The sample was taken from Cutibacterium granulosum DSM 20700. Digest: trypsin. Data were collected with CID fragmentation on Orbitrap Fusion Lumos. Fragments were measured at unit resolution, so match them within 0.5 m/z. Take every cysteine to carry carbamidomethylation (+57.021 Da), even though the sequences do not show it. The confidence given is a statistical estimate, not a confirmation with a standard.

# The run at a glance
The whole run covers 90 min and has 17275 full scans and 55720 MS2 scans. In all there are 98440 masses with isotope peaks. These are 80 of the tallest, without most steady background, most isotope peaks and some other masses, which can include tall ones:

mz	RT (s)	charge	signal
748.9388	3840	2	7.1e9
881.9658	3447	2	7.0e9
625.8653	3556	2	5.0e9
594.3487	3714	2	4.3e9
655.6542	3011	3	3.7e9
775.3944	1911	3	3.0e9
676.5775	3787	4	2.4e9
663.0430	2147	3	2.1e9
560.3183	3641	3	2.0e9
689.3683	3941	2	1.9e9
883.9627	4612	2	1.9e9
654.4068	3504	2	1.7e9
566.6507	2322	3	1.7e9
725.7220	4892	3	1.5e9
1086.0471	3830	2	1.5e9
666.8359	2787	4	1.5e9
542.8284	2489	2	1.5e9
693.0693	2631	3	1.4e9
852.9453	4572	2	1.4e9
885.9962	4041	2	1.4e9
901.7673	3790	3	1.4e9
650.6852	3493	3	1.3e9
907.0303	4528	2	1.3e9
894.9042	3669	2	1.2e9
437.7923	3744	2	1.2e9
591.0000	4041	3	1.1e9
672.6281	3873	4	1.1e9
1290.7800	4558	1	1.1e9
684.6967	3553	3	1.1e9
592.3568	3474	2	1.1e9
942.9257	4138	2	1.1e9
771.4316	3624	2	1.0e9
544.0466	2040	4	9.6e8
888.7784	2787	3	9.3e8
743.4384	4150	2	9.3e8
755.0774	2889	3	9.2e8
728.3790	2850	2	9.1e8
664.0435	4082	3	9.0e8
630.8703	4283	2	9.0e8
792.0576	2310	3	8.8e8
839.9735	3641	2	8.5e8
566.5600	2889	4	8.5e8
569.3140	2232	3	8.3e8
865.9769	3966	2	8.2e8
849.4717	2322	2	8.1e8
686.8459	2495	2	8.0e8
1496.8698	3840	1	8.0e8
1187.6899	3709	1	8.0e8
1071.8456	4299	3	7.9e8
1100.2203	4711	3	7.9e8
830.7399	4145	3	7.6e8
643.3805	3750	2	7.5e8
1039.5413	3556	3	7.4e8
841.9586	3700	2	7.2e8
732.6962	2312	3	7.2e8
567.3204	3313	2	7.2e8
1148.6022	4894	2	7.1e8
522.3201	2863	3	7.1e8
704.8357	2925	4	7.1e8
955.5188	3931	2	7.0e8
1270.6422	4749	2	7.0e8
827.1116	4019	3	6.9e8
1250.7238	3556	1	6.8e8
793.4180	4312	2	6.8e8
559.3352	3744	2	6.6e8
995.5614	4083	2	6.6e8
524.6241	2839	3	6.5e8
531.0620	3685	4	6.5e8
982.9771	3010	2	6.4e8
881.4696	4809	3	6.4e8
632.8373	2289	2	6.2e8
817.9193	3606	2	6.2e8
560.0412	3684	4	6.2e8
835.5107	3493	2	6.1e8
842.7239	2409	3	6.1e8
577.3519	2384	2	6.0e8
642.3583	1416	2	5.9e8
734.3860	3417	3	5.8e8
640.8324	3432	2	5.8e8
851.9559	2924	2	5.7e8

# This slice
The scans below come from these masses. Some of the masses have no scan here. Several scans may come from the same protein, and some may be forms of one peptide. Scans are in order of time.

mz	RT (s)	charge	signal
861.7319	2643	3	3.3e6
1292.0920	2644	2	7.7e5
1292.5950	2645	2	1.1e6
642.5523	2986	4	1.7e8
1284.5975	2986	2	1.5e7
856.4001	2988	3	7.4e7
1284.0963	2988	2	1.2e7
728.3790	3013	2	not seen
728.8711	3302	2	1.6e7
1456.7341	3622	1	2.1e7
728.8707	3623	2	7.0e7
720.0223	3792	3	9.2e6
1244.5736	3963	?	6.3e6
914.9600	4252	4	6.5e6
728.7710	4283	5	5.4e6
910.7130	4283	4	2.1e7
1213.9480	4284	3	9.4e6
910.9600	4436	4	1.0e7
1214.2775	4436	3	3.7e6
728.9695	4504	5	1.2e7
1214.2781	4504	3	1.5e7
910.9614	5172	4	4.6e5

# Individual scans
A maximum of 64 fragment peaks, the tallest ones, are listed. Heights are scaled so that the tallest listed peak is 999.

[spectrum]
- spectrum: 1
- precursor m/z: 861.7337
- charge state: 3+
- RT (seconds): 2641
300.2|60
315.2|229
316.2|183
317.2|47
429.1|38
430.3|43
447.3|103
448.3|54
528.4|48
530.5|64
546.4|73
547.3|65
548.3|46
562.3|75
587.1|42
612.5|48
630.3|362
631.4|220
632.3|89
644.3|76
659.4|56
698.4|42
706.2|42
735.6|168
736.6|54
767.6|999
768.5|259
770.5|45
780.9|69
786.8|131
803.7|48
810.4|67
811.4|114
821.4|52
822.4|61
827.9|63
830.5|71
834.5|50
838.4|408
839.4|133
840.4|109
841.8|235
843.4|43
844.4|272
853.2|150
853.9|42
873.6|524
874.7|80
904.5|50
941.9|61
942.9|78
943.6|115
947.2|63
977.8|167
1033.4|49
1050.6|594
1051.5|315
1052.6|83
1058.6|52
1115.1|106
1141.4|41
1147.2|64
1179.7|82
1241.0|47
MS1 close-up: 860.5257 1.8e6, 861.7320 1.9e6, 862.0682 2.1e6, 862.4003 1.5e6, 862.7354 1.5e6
Plausible peptides:
1. IIENCAHPDFRPM[+15.9949]LQDYYER - 0.90
Source protein: Acetyl-CoA hydrolase (L860_06380, A0A9X5R3K9)
Assignments:
y11^2	767.6
b9	1050.6
y13^2	873.6
b7	838.4
y4 or b5	630.3
b9 isotope	1051.5
y15^2 or b16^2	977.8
b7 isotope	839.4
a7	810.4
y14^2	941.9
b7-NH3	821.4
b9-NH3	1033.4

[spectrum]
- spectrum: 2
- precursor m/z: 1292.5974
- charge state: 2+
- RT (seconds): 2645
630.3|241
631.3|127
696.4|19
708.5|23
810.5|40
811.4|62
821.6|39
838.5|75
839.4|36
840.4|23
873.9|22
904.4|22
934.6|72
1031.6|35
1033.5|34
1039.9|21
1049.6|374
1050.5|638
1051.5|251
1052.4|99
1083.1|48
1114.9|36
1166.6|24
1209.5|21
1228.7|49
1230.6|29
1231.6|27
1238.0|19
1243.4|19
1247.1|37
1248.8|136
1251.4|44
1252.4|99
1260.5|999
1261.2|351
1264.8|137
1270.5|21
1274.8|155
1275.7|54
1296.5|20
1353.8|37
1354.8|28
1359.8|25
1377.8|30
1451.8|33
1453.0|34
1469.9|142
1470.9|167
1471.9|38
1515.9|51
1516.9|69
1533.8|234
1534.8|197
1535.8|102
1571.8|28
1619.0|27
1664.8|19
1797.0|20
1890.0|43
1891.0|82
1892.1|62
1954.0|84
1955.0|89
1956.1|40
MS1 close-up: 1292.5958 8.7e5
Plausible peptides:
1. IIENCAHPDFRPM[+15.9949]LQDYYER selected as M+1 - 0.60
2. IIEN[+0.9840]CAHPDFRPM[+15.9949]LQDYYER - 0.10
Source protein: Acetyl-CoA hydrolase (L860_06380, A0A9X5R3K9), if the peptide is right
Assignments (top candidate):
b9	1050.5
b9 isotope	1051.5
y4 or b5	630.3
y11	1533.8
y11 isotope	1534.8
y15 or b16	1954.0
b7	838.5
y11-H2O	1515.9
a7	810.5
b7-NH3	821.6
b11	1353.8
b7 isotope	839.4
b9-NH3	1033.5
y9	1230.6
b11 isotope	1354.8
y9 isotope	1231.6

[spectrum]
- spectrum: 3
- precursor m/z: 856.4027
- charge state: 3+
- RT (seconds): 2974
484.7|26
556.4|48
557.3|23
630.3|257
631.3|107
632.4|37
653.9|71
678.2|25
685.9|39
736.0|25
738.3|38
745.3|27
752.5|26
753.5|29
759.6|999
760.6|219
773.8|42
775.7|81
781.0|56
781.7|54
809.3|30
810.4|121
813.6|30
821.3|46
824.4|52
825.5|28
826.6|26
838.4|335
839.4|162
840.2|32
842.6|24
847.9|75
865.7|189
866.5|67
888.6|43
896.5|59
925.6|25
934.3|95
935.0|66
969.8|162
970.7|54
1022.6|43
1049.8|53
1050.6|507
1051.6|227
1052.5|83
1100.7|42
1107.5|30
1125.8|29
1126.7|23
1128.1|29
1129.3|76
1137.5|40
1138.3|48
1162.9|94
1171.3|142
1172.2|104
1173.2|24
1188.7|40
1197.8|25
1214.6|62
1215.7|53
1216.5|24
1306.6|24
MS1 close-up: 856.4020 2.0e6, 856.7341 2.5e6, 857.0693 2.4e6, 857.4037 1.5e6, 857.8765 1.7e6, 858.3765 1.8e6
Against scan 1, this peptide measures about 15.99 Da lighter. Recurring here: that scan's b7 and b9. Shifted by that mass, divided by the ion's charge: that scan's y11^2 to 759.6, y13^2 to 865.7, y14^2 to 934.3.
Plausible peptides:
1. IIENCAHPDFRPMLQDYYER - 0.99
Source protein: Acetyl-CoA hydrolase (L860_06380, A0A9X5R3K9)
Assignments:
y11^2	759.6
b9	1050.6
b7	838.4
y4 or b5	630.3
b9 isotope	1051.6
y13^2	865.7
y15^2 or b16^2	969.8
b7 isotope	839.4
y18^2	1171.3
a7	810.4
y14^2	934.3
y9	1214.6
y9 isotope	1215.7
y10^2	685.9
y5	745.3

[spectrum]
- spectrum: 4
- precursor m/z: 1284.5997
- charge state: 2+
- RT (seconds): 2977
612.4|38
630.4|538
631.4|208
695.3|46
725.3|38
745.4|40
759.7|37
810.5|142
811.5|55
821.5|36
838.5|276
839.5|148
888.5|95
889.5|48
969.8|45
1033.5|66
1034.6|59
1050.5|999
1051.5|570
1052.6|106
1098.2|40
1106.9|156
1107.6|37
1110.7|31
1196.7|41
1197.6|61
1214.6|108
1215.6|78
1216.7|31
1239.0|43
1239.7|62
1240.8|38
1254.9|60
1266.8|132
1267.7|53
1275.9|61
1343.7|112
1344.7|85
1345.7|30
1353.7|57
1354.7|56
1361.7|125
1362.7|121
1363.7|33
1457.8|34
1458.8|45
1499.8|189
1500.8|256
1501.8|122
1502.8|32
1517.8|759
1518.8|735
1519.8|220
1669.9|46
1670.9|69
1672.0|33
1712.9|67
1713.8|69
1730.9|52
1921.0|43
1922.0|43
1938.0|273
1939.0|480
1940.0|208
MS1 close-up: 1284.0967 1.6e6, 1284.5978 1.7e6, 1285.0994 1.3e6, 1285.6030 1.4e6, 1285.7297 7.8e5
Plausible peptides:
1. IIEN[+0.9840]CAHPDFRPMLQDYYER - 0.35
2. IIENCAHPDFRPMLQDYYER selected as M+1 - 0.35
3. IIENCAHPDFRPMLQ[+0.9840]DYYER - 0.20
Source protein: Acetyl-CoA hydrolase (L860_06380, A0A9X5R3K9)
Assignments (top candidate):
y11	1517.8
y11 isotope	1518.8
y4	630.4
b16	1939.0
y15	1938.0
y11-NH3	1500.8
b16 isotope	1940.0
b5	631.4
y11-H2O	1499.8
y17^2	1106.9
b7	839.5
y11-NH3 isotope	1501.8
y9	1214.6
y9 isotope	1215.6
y13-NH3 isotope	1713.8
y13-NH3	1712.9
b9-H2O	1033.5
precursor-H2O^2	1275.9
y10-NH3	1353.7
b11	1354.7
y9-H2O	1196.7
y5	745.4
y4-H2O	612.4
b7-H2O	821.5

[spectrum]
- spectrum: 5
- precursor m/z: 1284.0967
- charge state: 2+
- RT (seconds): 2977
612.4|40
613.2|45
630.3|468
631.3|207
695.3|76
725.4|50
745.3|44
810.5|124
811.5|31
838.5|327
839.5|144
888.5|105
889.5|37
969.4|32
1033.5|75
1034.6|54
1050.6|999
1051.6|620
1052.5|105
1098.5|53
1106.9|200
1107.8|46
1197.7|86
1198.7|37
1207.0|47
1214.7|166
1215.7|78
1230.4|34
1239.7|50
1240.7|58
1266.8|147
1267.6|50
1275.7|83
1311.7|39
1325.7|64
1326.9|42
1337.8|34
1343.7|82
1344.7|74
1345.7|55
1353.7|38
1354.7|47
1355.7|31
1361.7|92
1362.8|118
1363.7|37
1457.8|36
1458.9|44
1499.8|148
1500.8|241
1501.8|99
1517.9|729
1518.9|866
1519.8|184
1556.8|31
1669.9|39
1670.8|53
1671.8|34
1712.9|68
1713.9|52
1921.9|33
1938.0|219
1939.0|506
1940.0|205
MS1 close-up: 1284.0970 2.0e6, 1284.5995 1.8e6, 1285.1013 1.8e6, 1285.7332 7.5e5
The same neutral mass as scan 3, in a different charge state and at about the same time. The peaks in common include that scan's b7, b9, y5 and y9.
Plausible peptides:
1. IIENCAHPDFRPMLQDYYER - 0.90
Source protein: Acetyl-CoA hydrolase (L860_06380, A0A9X5R3K9)
Assignments:
b9	1050.6
y11	1517.9
b9 isotope	1051.6
y4 or b5	630.3
b7	838.5
y11-NH3	1500.8
y15 or b16	1938.0
y17^2	1106.9
y9	1214.7
y11-H2O	1499.8
b7 isotope	839.5
a7	810.5
y11-NH3 isotope	1501.8
b10	1197.7
y9 isotope	1215.7
b9-NH3	1033.5
y13-NH3	1712.9
a11	1325.7
b9-NH3 isotope	1034.6
y13-NH3 isotope	1713.9
y5	745.3
b10 isotope	1198.7

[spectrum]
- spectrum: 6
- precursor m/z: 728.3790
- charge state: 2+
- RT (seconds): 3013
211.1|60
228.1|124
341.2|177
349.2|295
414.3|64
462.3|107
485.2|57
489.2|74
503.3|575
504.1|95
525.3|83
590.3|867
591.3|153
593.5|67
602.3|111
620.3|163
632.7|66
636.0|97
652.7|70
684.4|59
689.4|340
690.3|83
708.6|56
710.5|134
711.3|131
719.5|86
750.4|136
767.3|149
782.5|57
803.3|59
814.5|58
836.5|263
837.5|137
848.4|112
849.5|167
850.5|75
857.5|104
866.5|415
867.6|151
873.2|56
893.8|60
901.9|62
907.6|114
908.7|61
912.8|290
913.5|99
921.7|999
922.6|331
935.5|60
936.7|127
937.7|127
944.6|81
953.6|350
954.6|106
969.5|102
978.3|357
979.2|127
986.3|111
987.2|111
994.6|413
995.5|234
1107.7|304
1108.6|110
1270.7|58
Plausible peptides:
1. NAYISAFVSPSTAK - 0.99
Source protein: Acetyl-CoA hydrolase (L860_06380, A0A9X5R3K9)
Assignments:
y6	590.3
y5	503.3
b8	866.5
y10	994.6
b9	953.6
y7	689.4
y11	1107.7
b3	349.2
y8	836.5
y10 isotope	995.5
b8-NH3	849.5
b6	620.3
y6 isotope	591.3
b8 isotope	867.6
b7	767.3
y8 isotope	837.5
b7-NH3	750.4
y9	907.6
b8-H2O	848.4
b6-H2O	602.3
y11 isotope	1108.6
b4	462.3
b9 isotope	954.6
y12^2	636.0
y5 isotope	504.1
precursor-H2O^2	719.5
y7 isotope	690.3
b8-NH3 isotope	850.5
y9 isotope	908.7
b9-H2O	935.5
y12	1270.7
y5-H2O	485.2

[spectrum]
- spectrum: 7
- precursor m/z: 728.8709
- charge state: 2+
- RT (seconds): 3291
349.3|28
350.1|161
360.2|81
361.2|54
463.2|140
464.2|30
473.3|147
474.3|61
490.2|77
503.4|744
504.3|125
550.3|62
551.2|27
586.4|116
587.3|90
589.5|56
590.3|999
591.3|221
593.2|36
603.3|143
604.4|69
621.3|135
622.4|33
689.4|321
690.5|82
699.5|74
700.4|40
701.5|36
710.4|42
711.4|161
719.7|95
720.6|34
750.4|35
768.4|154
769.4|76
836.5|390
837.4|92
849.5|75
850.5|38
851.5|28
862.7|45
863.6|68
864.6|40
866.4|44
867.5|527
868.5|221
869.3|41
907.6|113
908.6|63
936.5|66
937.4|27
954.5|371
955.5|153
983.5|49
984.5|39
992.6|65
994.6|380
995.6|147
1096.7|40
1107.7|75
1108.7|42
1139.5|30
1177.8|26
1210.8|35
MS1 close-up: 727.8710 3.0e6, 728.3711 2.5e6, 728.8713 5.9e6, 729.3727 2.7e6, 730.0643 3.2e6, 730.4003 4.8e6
Against scan 6, this peptide measures about 0.98 Da heavier. The peaks in common include that scan's y5, y6, y7, y8, y9, y10 and y11.
Plausible peptides:
1. N[+0.9840]AYISAFVSPSTAK - 0.98
Source protein: Acetyl-CoA hydrolase (L860_06380, A0A9X5R3K9)
Assignments:
y6	590.3
y5	503.4
b8	867.5
y8	836.5
y10	994.6
b9	954.5
y7	689.4
y6 isotope	591.3
b8 isotope	868.5
b3	350.1
b7	768.4
b9 isotope	955.5
y10 isotope	995.6
b6-H2O	603.3
b4	463.2
b6	621.3
y5 isotope	504.3
y9	907.6
precursor-H2O^2	719.7
y8 isotope	837.4
y7 isotope	690.5
b7 isotope	769.4
b8-H2O	849.5
y11	1107.7
b9-H2O	936.5
y9 isotope	908.6
b5	550.3
y11 isotope	1108.7
a6	593.2
b7-H2O	750.4
b6 isotope	622.4
b4 isotope	464.2
b5 isotope	551.2

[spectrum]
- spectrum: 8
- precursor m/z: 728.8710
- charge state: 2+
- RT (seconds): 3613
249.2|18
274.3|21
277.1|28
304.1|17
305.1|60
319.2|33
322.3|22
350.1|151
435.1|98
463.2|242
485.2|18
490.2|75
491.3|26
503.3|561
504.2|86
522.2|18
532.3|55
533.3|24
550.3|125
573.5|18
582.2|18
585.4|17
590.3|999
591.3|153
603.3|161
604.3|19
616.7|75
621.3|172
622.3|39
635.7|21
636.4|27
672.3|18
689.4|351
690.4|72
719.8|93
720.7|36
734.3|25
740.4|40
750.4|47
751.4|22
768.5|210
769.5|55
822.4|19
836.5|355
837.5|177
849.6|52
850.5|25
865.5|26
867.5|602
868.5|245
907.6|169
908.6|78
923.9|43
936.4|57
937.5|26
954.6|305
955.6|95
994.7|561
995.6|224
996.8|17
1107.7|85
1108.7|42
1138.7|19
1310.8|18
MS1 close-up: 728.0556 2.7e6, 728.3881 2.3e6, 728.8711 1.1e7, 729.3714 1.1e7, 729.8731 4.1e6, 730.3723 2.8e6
Same precursor as scan 7, but 5 min later. The peaks in common include that scan's b9, y5, y6, y7, y8, y9, y10 and y11.
Plausible peptides:
1. N[+0.9840]AYISAFVSPSTAK - 0.98
Source protein: Acetyl-CoA hydrolase (L860_06380, A0A9X5R3K9)
Assignments:
y6	590.3
b8	867.5
y5	503.3
y10	994.7
y8	836.5
y7	689.4
b9	954.6
b8 isotope	868.5
b4	463.2
y10 isotope	995.6
b7	768.5
y8 isotope	837.5
b6	621.3
y9	907.6
b6-H2O	603.3
y6 isotope	591.3
b3	350.1
b5	550.3
a4	435.1
b9 isotope	955.6
precursor-H2O^2	719.8
y5 isotope	504.2
y11	1107.7
y9 isotope	908.6
y7 isotope	690.4
b9-H2O	936.4
b7 isotope	769.5
b5-H2O	532.3
b8-H2O	849.6
b7-H2O	750.4
y11 isotope	1108.7
a7	740.4
b6 isotope	622.3
y3	319.2
a3	322.3
b13	1310.8

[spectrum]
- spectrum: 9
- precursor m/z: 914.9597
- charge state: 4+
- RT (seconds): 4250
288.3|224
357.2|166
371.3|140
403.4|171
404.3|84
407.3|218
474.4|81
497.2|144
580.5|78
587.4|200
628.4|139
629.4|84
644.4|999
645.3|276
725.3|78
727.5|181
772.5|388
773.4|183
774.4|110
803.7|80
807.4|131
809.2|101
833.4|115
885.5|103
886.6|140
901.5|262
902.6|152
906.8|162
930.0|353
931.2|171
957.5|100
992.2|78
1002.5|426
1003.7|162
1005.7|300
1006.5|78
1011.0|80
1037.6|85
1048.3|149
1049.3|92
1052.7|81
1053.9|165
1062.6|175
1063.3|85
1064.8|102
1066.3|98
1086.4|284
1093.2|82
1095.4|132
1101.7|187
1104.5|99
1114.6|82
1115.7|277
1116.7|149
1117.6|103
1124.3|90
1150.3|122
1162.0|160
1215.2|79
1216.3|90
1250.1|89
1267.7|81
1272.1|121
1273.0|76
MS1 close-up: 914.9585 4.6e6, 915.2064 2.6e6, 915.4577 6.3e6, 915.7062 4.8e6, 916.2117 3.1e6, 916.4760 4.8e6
Plausible peptides:
1. N[+0.9840]GAISAIVPM[+15.9949]VSHVDHTEHDAMVIITEQGIADLR - 0.70
2. N[+0.9840]GAISAIVPMVSHVDHTEHDAM[+15.9949]VIITEQGIADLR - 0.30
Source protein: Acetyl-CoA hydrolase (L860_06380, A0A9X5R3K9)
Assignments (top candidate):
y6	644.4
y9	1002.5
y7	772.5
y10	1115.7
y6 isotope	645.3
y8	901.5
y2	288.3
y5	587.4
y7 isotope	773.4
b8	727.5
y3	403.4
b4	357.2
y9 isotope	1003.7
y8 isotope	902.6
y10 isotope	1116.7
b6-H2O	497.2
b7	628.4
b20^2	1064.8
y4	474.4
b23^2	1215.2

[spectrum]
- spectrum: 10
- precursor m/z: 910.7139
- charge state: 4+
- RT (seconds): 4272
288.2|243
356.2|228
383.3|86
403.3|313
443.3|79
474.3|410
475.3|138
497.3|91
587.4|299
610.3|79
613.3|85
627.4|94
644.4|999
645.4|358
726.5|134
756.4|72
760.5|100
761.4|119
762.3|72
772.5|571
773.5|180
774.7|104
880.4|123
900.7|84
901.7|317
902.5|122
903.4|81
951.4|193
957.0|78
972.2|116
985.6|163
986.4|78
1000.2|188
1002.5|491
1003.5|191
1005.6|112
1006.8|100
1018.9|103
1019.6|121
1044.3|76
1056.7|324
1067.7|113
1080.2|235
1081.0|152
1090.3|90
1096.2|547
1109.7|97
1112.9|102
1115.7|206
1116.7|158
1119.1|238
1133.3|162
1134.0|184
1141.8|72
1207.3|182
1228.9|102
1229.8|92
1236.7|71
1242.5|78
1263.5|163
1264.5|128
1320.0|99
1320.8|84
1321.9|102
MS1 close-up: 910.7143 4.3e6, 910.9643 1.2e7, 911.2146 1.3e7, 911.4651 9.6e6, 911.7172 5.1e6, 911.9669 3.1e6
Plausible peptides:
1. NGAISAIVPMVSHVDHTEHDAMVIITEQGIADLR - 0.90
Source protein: Acetyl-CoA hydrolase (L860_06380, A0A9X5R3K9)
Assignments:
y6	644.4
y7	772.5
y9	1002.5
y4	474.3
y6 isotope	645.4
y8	901.7
y3	403.3
y5	587.4
y2	288.2
b31^3	1080.2
b4	356.2
y10	1115.7
y9 isotope	1003.5
y7 isotope	773.5
y10 isotope	1116.7
y4 isotope	475.3
b8	726.5
b25^3	880.4
y8 isotope	902.5
y26^3	972.2
y18^2	1006.8
b25^2	1320.0
b7	627.4
b6-NH3	497.3
b7-NH3	610.3
b5	443.3
b27^3	957.0

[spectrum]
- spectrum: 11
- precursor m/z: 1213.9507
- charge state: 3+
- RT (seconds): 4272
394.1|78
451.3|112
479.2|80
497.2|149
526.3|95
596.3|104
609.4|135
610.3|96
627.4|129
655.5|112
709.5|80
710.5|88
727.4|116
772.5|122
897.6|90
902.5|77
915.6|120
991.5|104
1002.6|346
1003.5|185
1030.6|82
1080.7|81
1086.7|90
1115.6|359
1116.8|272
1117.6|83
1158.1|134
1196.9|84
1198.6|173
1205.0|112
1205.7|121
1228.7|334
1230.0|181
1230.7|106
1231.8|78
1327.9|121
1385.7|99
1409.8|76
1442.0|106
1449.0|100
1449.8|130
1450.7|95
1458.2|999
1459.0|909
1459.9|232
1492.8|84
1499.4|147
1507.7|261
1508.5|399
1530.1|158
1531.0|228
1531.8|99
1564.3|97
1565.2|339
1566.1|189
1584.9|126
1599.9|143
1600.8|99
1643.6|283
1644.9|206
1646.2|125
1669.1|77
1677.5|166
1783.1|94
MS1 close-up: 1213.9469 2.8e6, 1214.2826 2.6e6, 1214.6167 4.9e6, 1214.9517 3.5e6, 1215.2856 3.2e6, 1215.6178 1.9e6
The same neutral mass as scan 10, at another charge and at about the same time. Shared peaks include that scan's b7, y7, y9 and y10.
Plausible peptides:
1. NGAISAIVPMVSHVDHTEHDAMVIITEQGIADLR - 0.90
Source protein: Acetyl-CoA hydrolase (L860_06380, A0A9X5R3K9)
Assignments:
y26^2	1458.2
y10	1115.6
y9	1002.6
y11	1228.7
y10 isotope	1116.8
y27^2	1507.7
y15	1644.9
y9 isotope	1003.5
y14	1530.1
b6-NH3	497.2
b7-H2O	609.4
b7	627.4
y7	772.5
y12	1327.9
y8^2	451.3
b8-NH3	709.5

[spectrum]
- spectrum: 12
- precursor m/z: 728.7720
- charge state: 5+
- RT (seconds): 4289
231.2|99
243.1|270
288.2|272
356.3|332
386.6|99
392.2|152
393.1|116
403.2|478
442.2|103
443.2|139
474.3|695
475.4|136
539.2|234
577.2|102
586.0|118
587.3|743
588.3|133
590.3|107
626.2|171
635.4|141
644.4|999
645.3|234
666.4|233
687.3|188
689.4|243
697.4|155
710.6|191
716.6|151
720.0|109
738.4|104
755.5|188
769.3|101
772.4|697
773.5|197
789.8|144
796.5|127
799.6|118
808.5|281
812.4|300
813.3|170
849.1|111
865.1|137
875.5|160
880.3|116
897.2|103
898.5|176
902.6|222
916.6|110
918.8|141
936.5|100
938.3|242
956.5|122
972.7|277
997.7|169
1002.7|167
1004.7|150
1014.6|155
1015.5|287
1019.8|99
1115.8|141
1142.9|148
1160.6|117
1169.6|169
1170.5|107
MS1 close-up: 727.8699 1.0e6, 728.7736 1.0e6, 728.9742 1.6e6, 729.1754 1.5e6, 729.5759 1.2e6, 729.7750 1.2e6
Same neutral mass as scan 10, in a different charge state and at about the same time. The peaks in common include scan 10's b5, y2, y3, y4, y5, y6, y7 and y9.
Plausible peptides:
1. NGAISAIVPMVSHVDHTEHDAMVIITEQGIADLR - 0.90
Source protein: Acetyl-CoA hydrolase (L860_06380, A0A9X5R3K9)
Assignments:
y6	644.4
y5	587.3
y7	772.4
y4	474.3
y3	403.2
b4	356.3
y2	288.2
b3	243.1
y6 isotope	645.3
y7 isotope	773.5
y9	1002.7
b5	443.2
y4 isotope	475.4
y5 isotope	588.3
b10-H2O	936.5

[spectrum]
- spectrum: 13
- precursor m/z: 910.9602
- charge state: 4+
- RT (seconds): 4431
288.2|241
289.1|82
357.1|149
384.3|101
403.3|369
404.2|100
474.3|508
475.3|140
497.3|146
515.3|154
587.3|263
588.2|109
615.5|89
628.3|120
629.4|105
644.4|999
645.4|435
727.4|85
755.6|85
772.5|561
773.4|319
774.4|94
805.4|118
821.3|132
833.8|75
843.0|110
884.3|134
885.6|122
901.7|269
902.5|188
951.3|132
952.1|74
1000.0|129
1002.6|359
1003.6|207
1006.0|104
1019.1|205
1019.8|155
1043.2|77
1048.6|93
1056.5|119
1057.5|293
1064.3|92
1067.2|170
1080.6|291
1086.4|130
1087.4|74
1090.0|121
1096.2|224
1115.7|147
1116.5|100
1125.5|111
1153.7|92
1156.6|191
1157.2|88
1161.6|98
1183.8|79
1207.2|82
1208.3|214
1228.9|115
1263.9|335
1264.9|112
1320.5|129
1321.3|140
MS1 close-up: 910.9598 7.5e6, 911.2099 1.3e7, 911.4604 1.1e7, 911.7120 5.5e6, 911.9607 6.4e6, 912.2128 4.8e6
Relative to scan 11, this peptide measures about 0.98 Da heavier. Shared peaks include that scan's y7, y9 and y10.
Plausible peptides:
1. N[+0.9840]GAISAIVPMVSHVDHTEHDAMVIITEQGIADLR - 0.95
Source protein: Acetyl-CoA hydrolase (L860_06380, A0A9X5R3K9)
Assignments:
y6	644.4
y7	772.5
y4	474.3
y6 isotope	645.4
y3	403.3
y9	1002.6
b24^2	1263.9
y7 isotope	773.4
y5	587.3
y2	288.2
y9 isotope	1003.6
b6	515.3
b4	357.1
y10	1115.7
b6-H2O	497.3
y4 isotope	475.3
b25^2	1320.5
b7	628.3
b20^2	1056.5
b23^3	805.4
y5 isotope	588.2
y10 isotope	1116.5
y3 isotope	404.2
b8	727.4
b23^2	1207.2
y28^3	1043.2

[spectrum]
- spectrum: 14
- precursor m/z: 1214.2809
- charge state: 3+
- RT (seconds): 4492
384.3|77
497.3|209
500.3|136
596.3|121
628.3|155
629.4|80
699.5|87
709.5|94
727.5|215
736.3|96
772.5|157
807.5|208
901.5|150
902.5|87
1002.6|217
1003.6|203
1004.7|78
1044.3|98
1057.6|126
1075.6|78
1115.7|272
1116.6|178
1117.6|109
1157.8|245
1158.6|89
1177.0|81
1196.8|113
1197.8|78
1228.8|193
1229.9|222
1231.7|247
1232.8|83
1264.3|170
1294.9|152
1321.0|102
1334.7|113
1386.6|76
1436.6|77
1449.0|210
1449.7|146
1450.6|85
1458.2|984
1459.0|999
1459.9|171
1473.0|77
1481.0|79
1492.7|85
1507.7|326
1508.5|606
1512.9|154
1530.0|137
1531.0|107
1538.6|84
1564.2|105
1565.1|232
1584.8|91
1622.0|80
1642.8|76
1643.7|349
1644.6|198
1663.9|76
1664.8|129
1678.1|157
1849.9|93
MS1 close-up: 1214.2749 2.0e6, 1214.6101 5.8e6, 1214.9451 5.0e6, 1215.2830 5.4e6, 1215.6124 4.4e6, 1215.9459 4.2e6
Same neutral mass as scan 13, at another charge. The peaks in common include scan 13's b7, b8, y7, y9 and y10.
Plausible peptides:
1. N[+0.9840]GAISAIVPMVSHVDHTEHDAMVIITEQGIADLR - 0.75
Source protein: Acetyl-CoA hydrolase (L860_06380, A0A9X5R3K9), if the peptide is right
Assignments:
y13	1459.0
y27^2	1507.7
y10	1115.7
b22^2	1157.8
y9	1002.6
b8	727.5
y26-H2O^2	1449.0
b6-H2O	497.3
b9-NH3	807.5
y11	1228.8
y10 isotope	1116.6
y13 isotope	1459.9
y7	772.5
b7	628.3
y14-NH3	1512.9
y8	901.5
y14	1530.0
y14 isotope	1531.0
y28^2	1564.2
b8-H2O	709.5
y8 isotope	902.5
a8	699.5
b15	1492.7
b7 isotope	629.4
y30^2	1642.8

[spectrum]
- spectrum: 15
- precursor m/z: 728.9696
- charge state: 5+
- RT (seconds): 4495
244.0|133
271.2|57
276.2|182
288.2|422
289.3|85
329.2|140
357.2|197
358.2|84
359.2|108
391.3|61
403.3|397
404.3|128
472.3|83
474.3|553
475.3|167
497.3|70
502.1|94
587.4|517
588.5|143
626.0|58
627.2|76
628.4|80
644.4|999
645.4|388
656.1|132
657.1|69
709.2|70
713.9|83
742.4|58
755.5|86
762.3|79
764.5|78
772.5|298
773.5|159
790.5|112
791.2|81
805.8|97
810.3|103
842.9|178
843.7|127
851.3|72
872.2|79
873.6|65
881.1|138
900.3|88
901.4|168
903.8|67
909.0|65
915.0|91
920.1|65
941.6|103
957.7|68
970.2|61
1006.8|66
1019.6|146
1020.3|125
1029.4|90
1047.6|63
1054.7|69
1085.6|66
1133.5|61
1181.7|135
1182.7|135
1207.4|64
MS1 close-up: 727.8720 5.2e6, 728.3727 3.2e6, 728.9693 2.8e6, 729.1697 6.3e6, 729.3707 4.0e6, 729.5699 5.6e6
The same neutral mass as scan 13, at another charge. Shared peaks include that scan's b7, b23^2, y2, y3, y4, y5, y6 and y7.
Plausible peptides:
1. N[+0.9840]GAISAIVPMVSHVDHTEHDAMVIITEQGIADLR - 0.95
Source protein: Acetyl-CoA hydrolase (L860_06380, A0A9X5R3K9)
Assignments:
y6	644.4
y4	474.3
y5	587.4
y2	288.2
y3	403.3
y6 isotope	645.4
y7	772.5
b4	357.2
b24^3	842.9
y8	901.4
y4 isotope	475.3
y7 isotope	773.5
y5 isotope	588.5
a4	329.2
b3	244.0
y3 isotope	404.3
y20^3 or y7-NH3	755.5
b7	628.4
b6-H2O	497.3
b11	1054.7
y18^2	1006.8
b23^2	1207.4
b20-H2O^2	1047.6
y2-NH3	271.2

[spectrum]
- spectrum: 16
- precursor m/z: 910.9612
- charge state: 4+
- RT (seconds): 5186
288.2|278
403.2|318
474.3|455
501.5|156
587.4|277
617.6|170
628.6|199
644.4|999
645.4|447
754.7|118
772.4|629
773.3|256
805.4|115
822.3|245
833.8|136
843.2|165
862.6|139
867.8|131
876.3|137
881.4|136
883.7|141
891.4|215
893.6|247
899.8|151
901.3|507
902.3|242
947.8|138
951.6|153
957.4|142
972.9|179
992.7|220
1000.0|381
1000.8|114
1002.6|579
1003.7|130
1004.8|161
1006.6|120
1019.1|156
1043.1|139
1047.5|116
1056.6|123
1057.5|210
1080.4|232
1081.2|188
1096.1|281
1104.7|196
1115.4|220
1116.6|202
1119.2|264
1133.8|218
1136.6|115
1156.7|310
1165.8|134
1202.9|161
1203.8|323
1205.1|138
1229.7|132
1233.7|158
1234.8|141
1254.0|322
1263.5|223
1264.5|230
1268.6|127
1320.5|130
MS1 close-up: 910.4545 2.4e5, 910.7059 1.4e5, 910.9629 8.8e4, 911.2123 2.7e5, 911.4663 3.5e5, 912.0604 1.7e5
The same precursor as scan 13, but 13 min later. The peaks in common include scan 13's b23^3, y2, y3, y4, y5, y6, y7 and y9.
Plausible peptides:
1. N[+0.9840]GAISAIVPMVSHVDHTEHDAMVIITEQGIADLR - 0.85
Source protein: Acetyl-CoA hydrolase (L860_06380, A0A9X5R3K9)
Assignments:
y6	644.4
y7	772.4
y9	1002.6
y8	901.3
y4	474.3
y6 isotope	645.4
b28^3	1000.0
y3	403.2
y2	288.2
y5	587.4
y7 isotope	773.3
y8 isotope	902.3
y9 isotope	1003.7
b20^2 or b30^3	1056.6
y18^2	1006.6
b20-H2O^2	1047.5
b23^3	805.4

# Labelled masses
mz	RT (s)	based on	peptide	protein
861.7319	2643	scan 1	IIENCAHPDFRPM[+15.9949]LQDYYER	Acetyl-CoA hydrolase (A0A9X5R3K9)
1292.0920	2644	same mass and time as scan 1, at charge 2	IIENCAHPDFRPM[+15.9949]LQDYYER	Acetyl-CoA hydrolase (A0A9X5R3K9)
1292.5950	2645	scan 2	IIENCAHPDFRPM[+15.9949]LQDYYER selected as M+1 (uncertain)	Acetyl-CoA hydrolase (A0A9X5R3K9), if the peptide is right
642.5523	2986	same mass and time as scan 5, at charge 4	IIENCAHPDFRPMLQDYYER	Acetyl-CoA hydrolase (A0A9X5R3K9)
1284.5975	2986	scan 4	IIEN[+0.9840]CAHPDFRPMLQDYYER (uncertain)	Acetyl-CoA hydrolase (A0A9X5R3K9)
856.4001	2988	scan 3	IIENCAHPDFRPMLQDYYER	Acetyl-CoA hydrolase (A0A9X5R3K9)
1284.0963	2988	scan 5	IIENCAHPDFRPMLQDYYER	Acetyl-CoA hydrolase (A0A9X5R3K9)
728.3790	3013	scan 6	NAYISAFVSPSTAK	Acetyl-CoA hydrolase (A0A9X5R3K9)
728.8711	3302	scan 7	N[+0.9840]AYISAFVSPSTAK	Acetyl-CoA hydrolase (A0A9X5R3K9)
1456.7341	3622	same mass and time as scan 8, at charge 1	N[+0.9840]AYISAFVSPSTAK	Acetyl-CoA hydrolase (A0A9X5R3K9)
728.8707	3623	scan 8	N[+0.9840]AYISAFVSPSTAK	Acetyl-CoA hydrolase (A0A9X5R3K9)
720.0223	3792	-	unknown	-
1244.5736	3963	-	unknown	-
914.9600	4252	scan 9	N[+0.9840]GAISAIVPM[+15.9949]VSHVDHTEHDAMVIITEQGIADLR (site uncertain)	Acetyl-CoA hydrolase (A0A9X5R3K9)
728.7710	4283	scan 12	NGAISAIVPMVSHVDHTEHDAMVIITEQGIADLR	Acetyl-CoA hydrolase (A0A9X5R3K9)
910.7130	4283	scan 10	NGAISAIVPMVSHVDHTEHDAMVIITEQGIADLR	Acetyl-CoA hydrolase (A0A9X5R3K9)
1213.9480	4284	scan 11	NGAISAIVPMVSHVDHTEHDAMVIITEQGIADLR	Acetyl-CoA hydrolase (A0A9X5R3K9)
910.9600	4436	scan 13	N[+0.9840]GAISAIVPMVSHVDHTEHDAMVIITEQGIADLR	Acetyl-CoA hydrolase (A0A9X5R3K9)
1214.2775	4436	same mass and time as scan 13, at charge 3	N[+0.9840]GAISAIVPMVSHVDHTEHDAMVIITEQGIADLR	Acetyl-CoA hydrolase (A0A9X5R3K9)
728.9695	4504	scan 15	N[+0.9840]GAISAIVPMVSHVDHTEHDAMVIITEQGIADLR	Acetyl-CoA hydrolase (A0A9X5R3K9)
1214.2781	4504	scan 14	N[+0.9840]GAISAIVPMVSHVDHTEHDAMVIITEQGIADLR (uncertain)	Acetyl-CoA hydrolase (A0A9X5R3K9), if the peptide is right
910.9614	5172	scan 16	N[+0.9840]GAISAIVPMVSHVDHTEHDAMVIITEQGIADLR	Acetyl-CoA hydrolase (A0A9X5R3K9)

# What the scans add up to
- Scans 1, 3, 4, 5, 6, 7, 8, 9, 10, 11, 12, 13, 15 and 16: 3 peptides of Acetyl-CoA hydrolase (L860_06380, A0A9X5R3K9). These scans cover residues 394-441 and 452-471 of its 504 residues. Scans 2 and 14 may belong here too.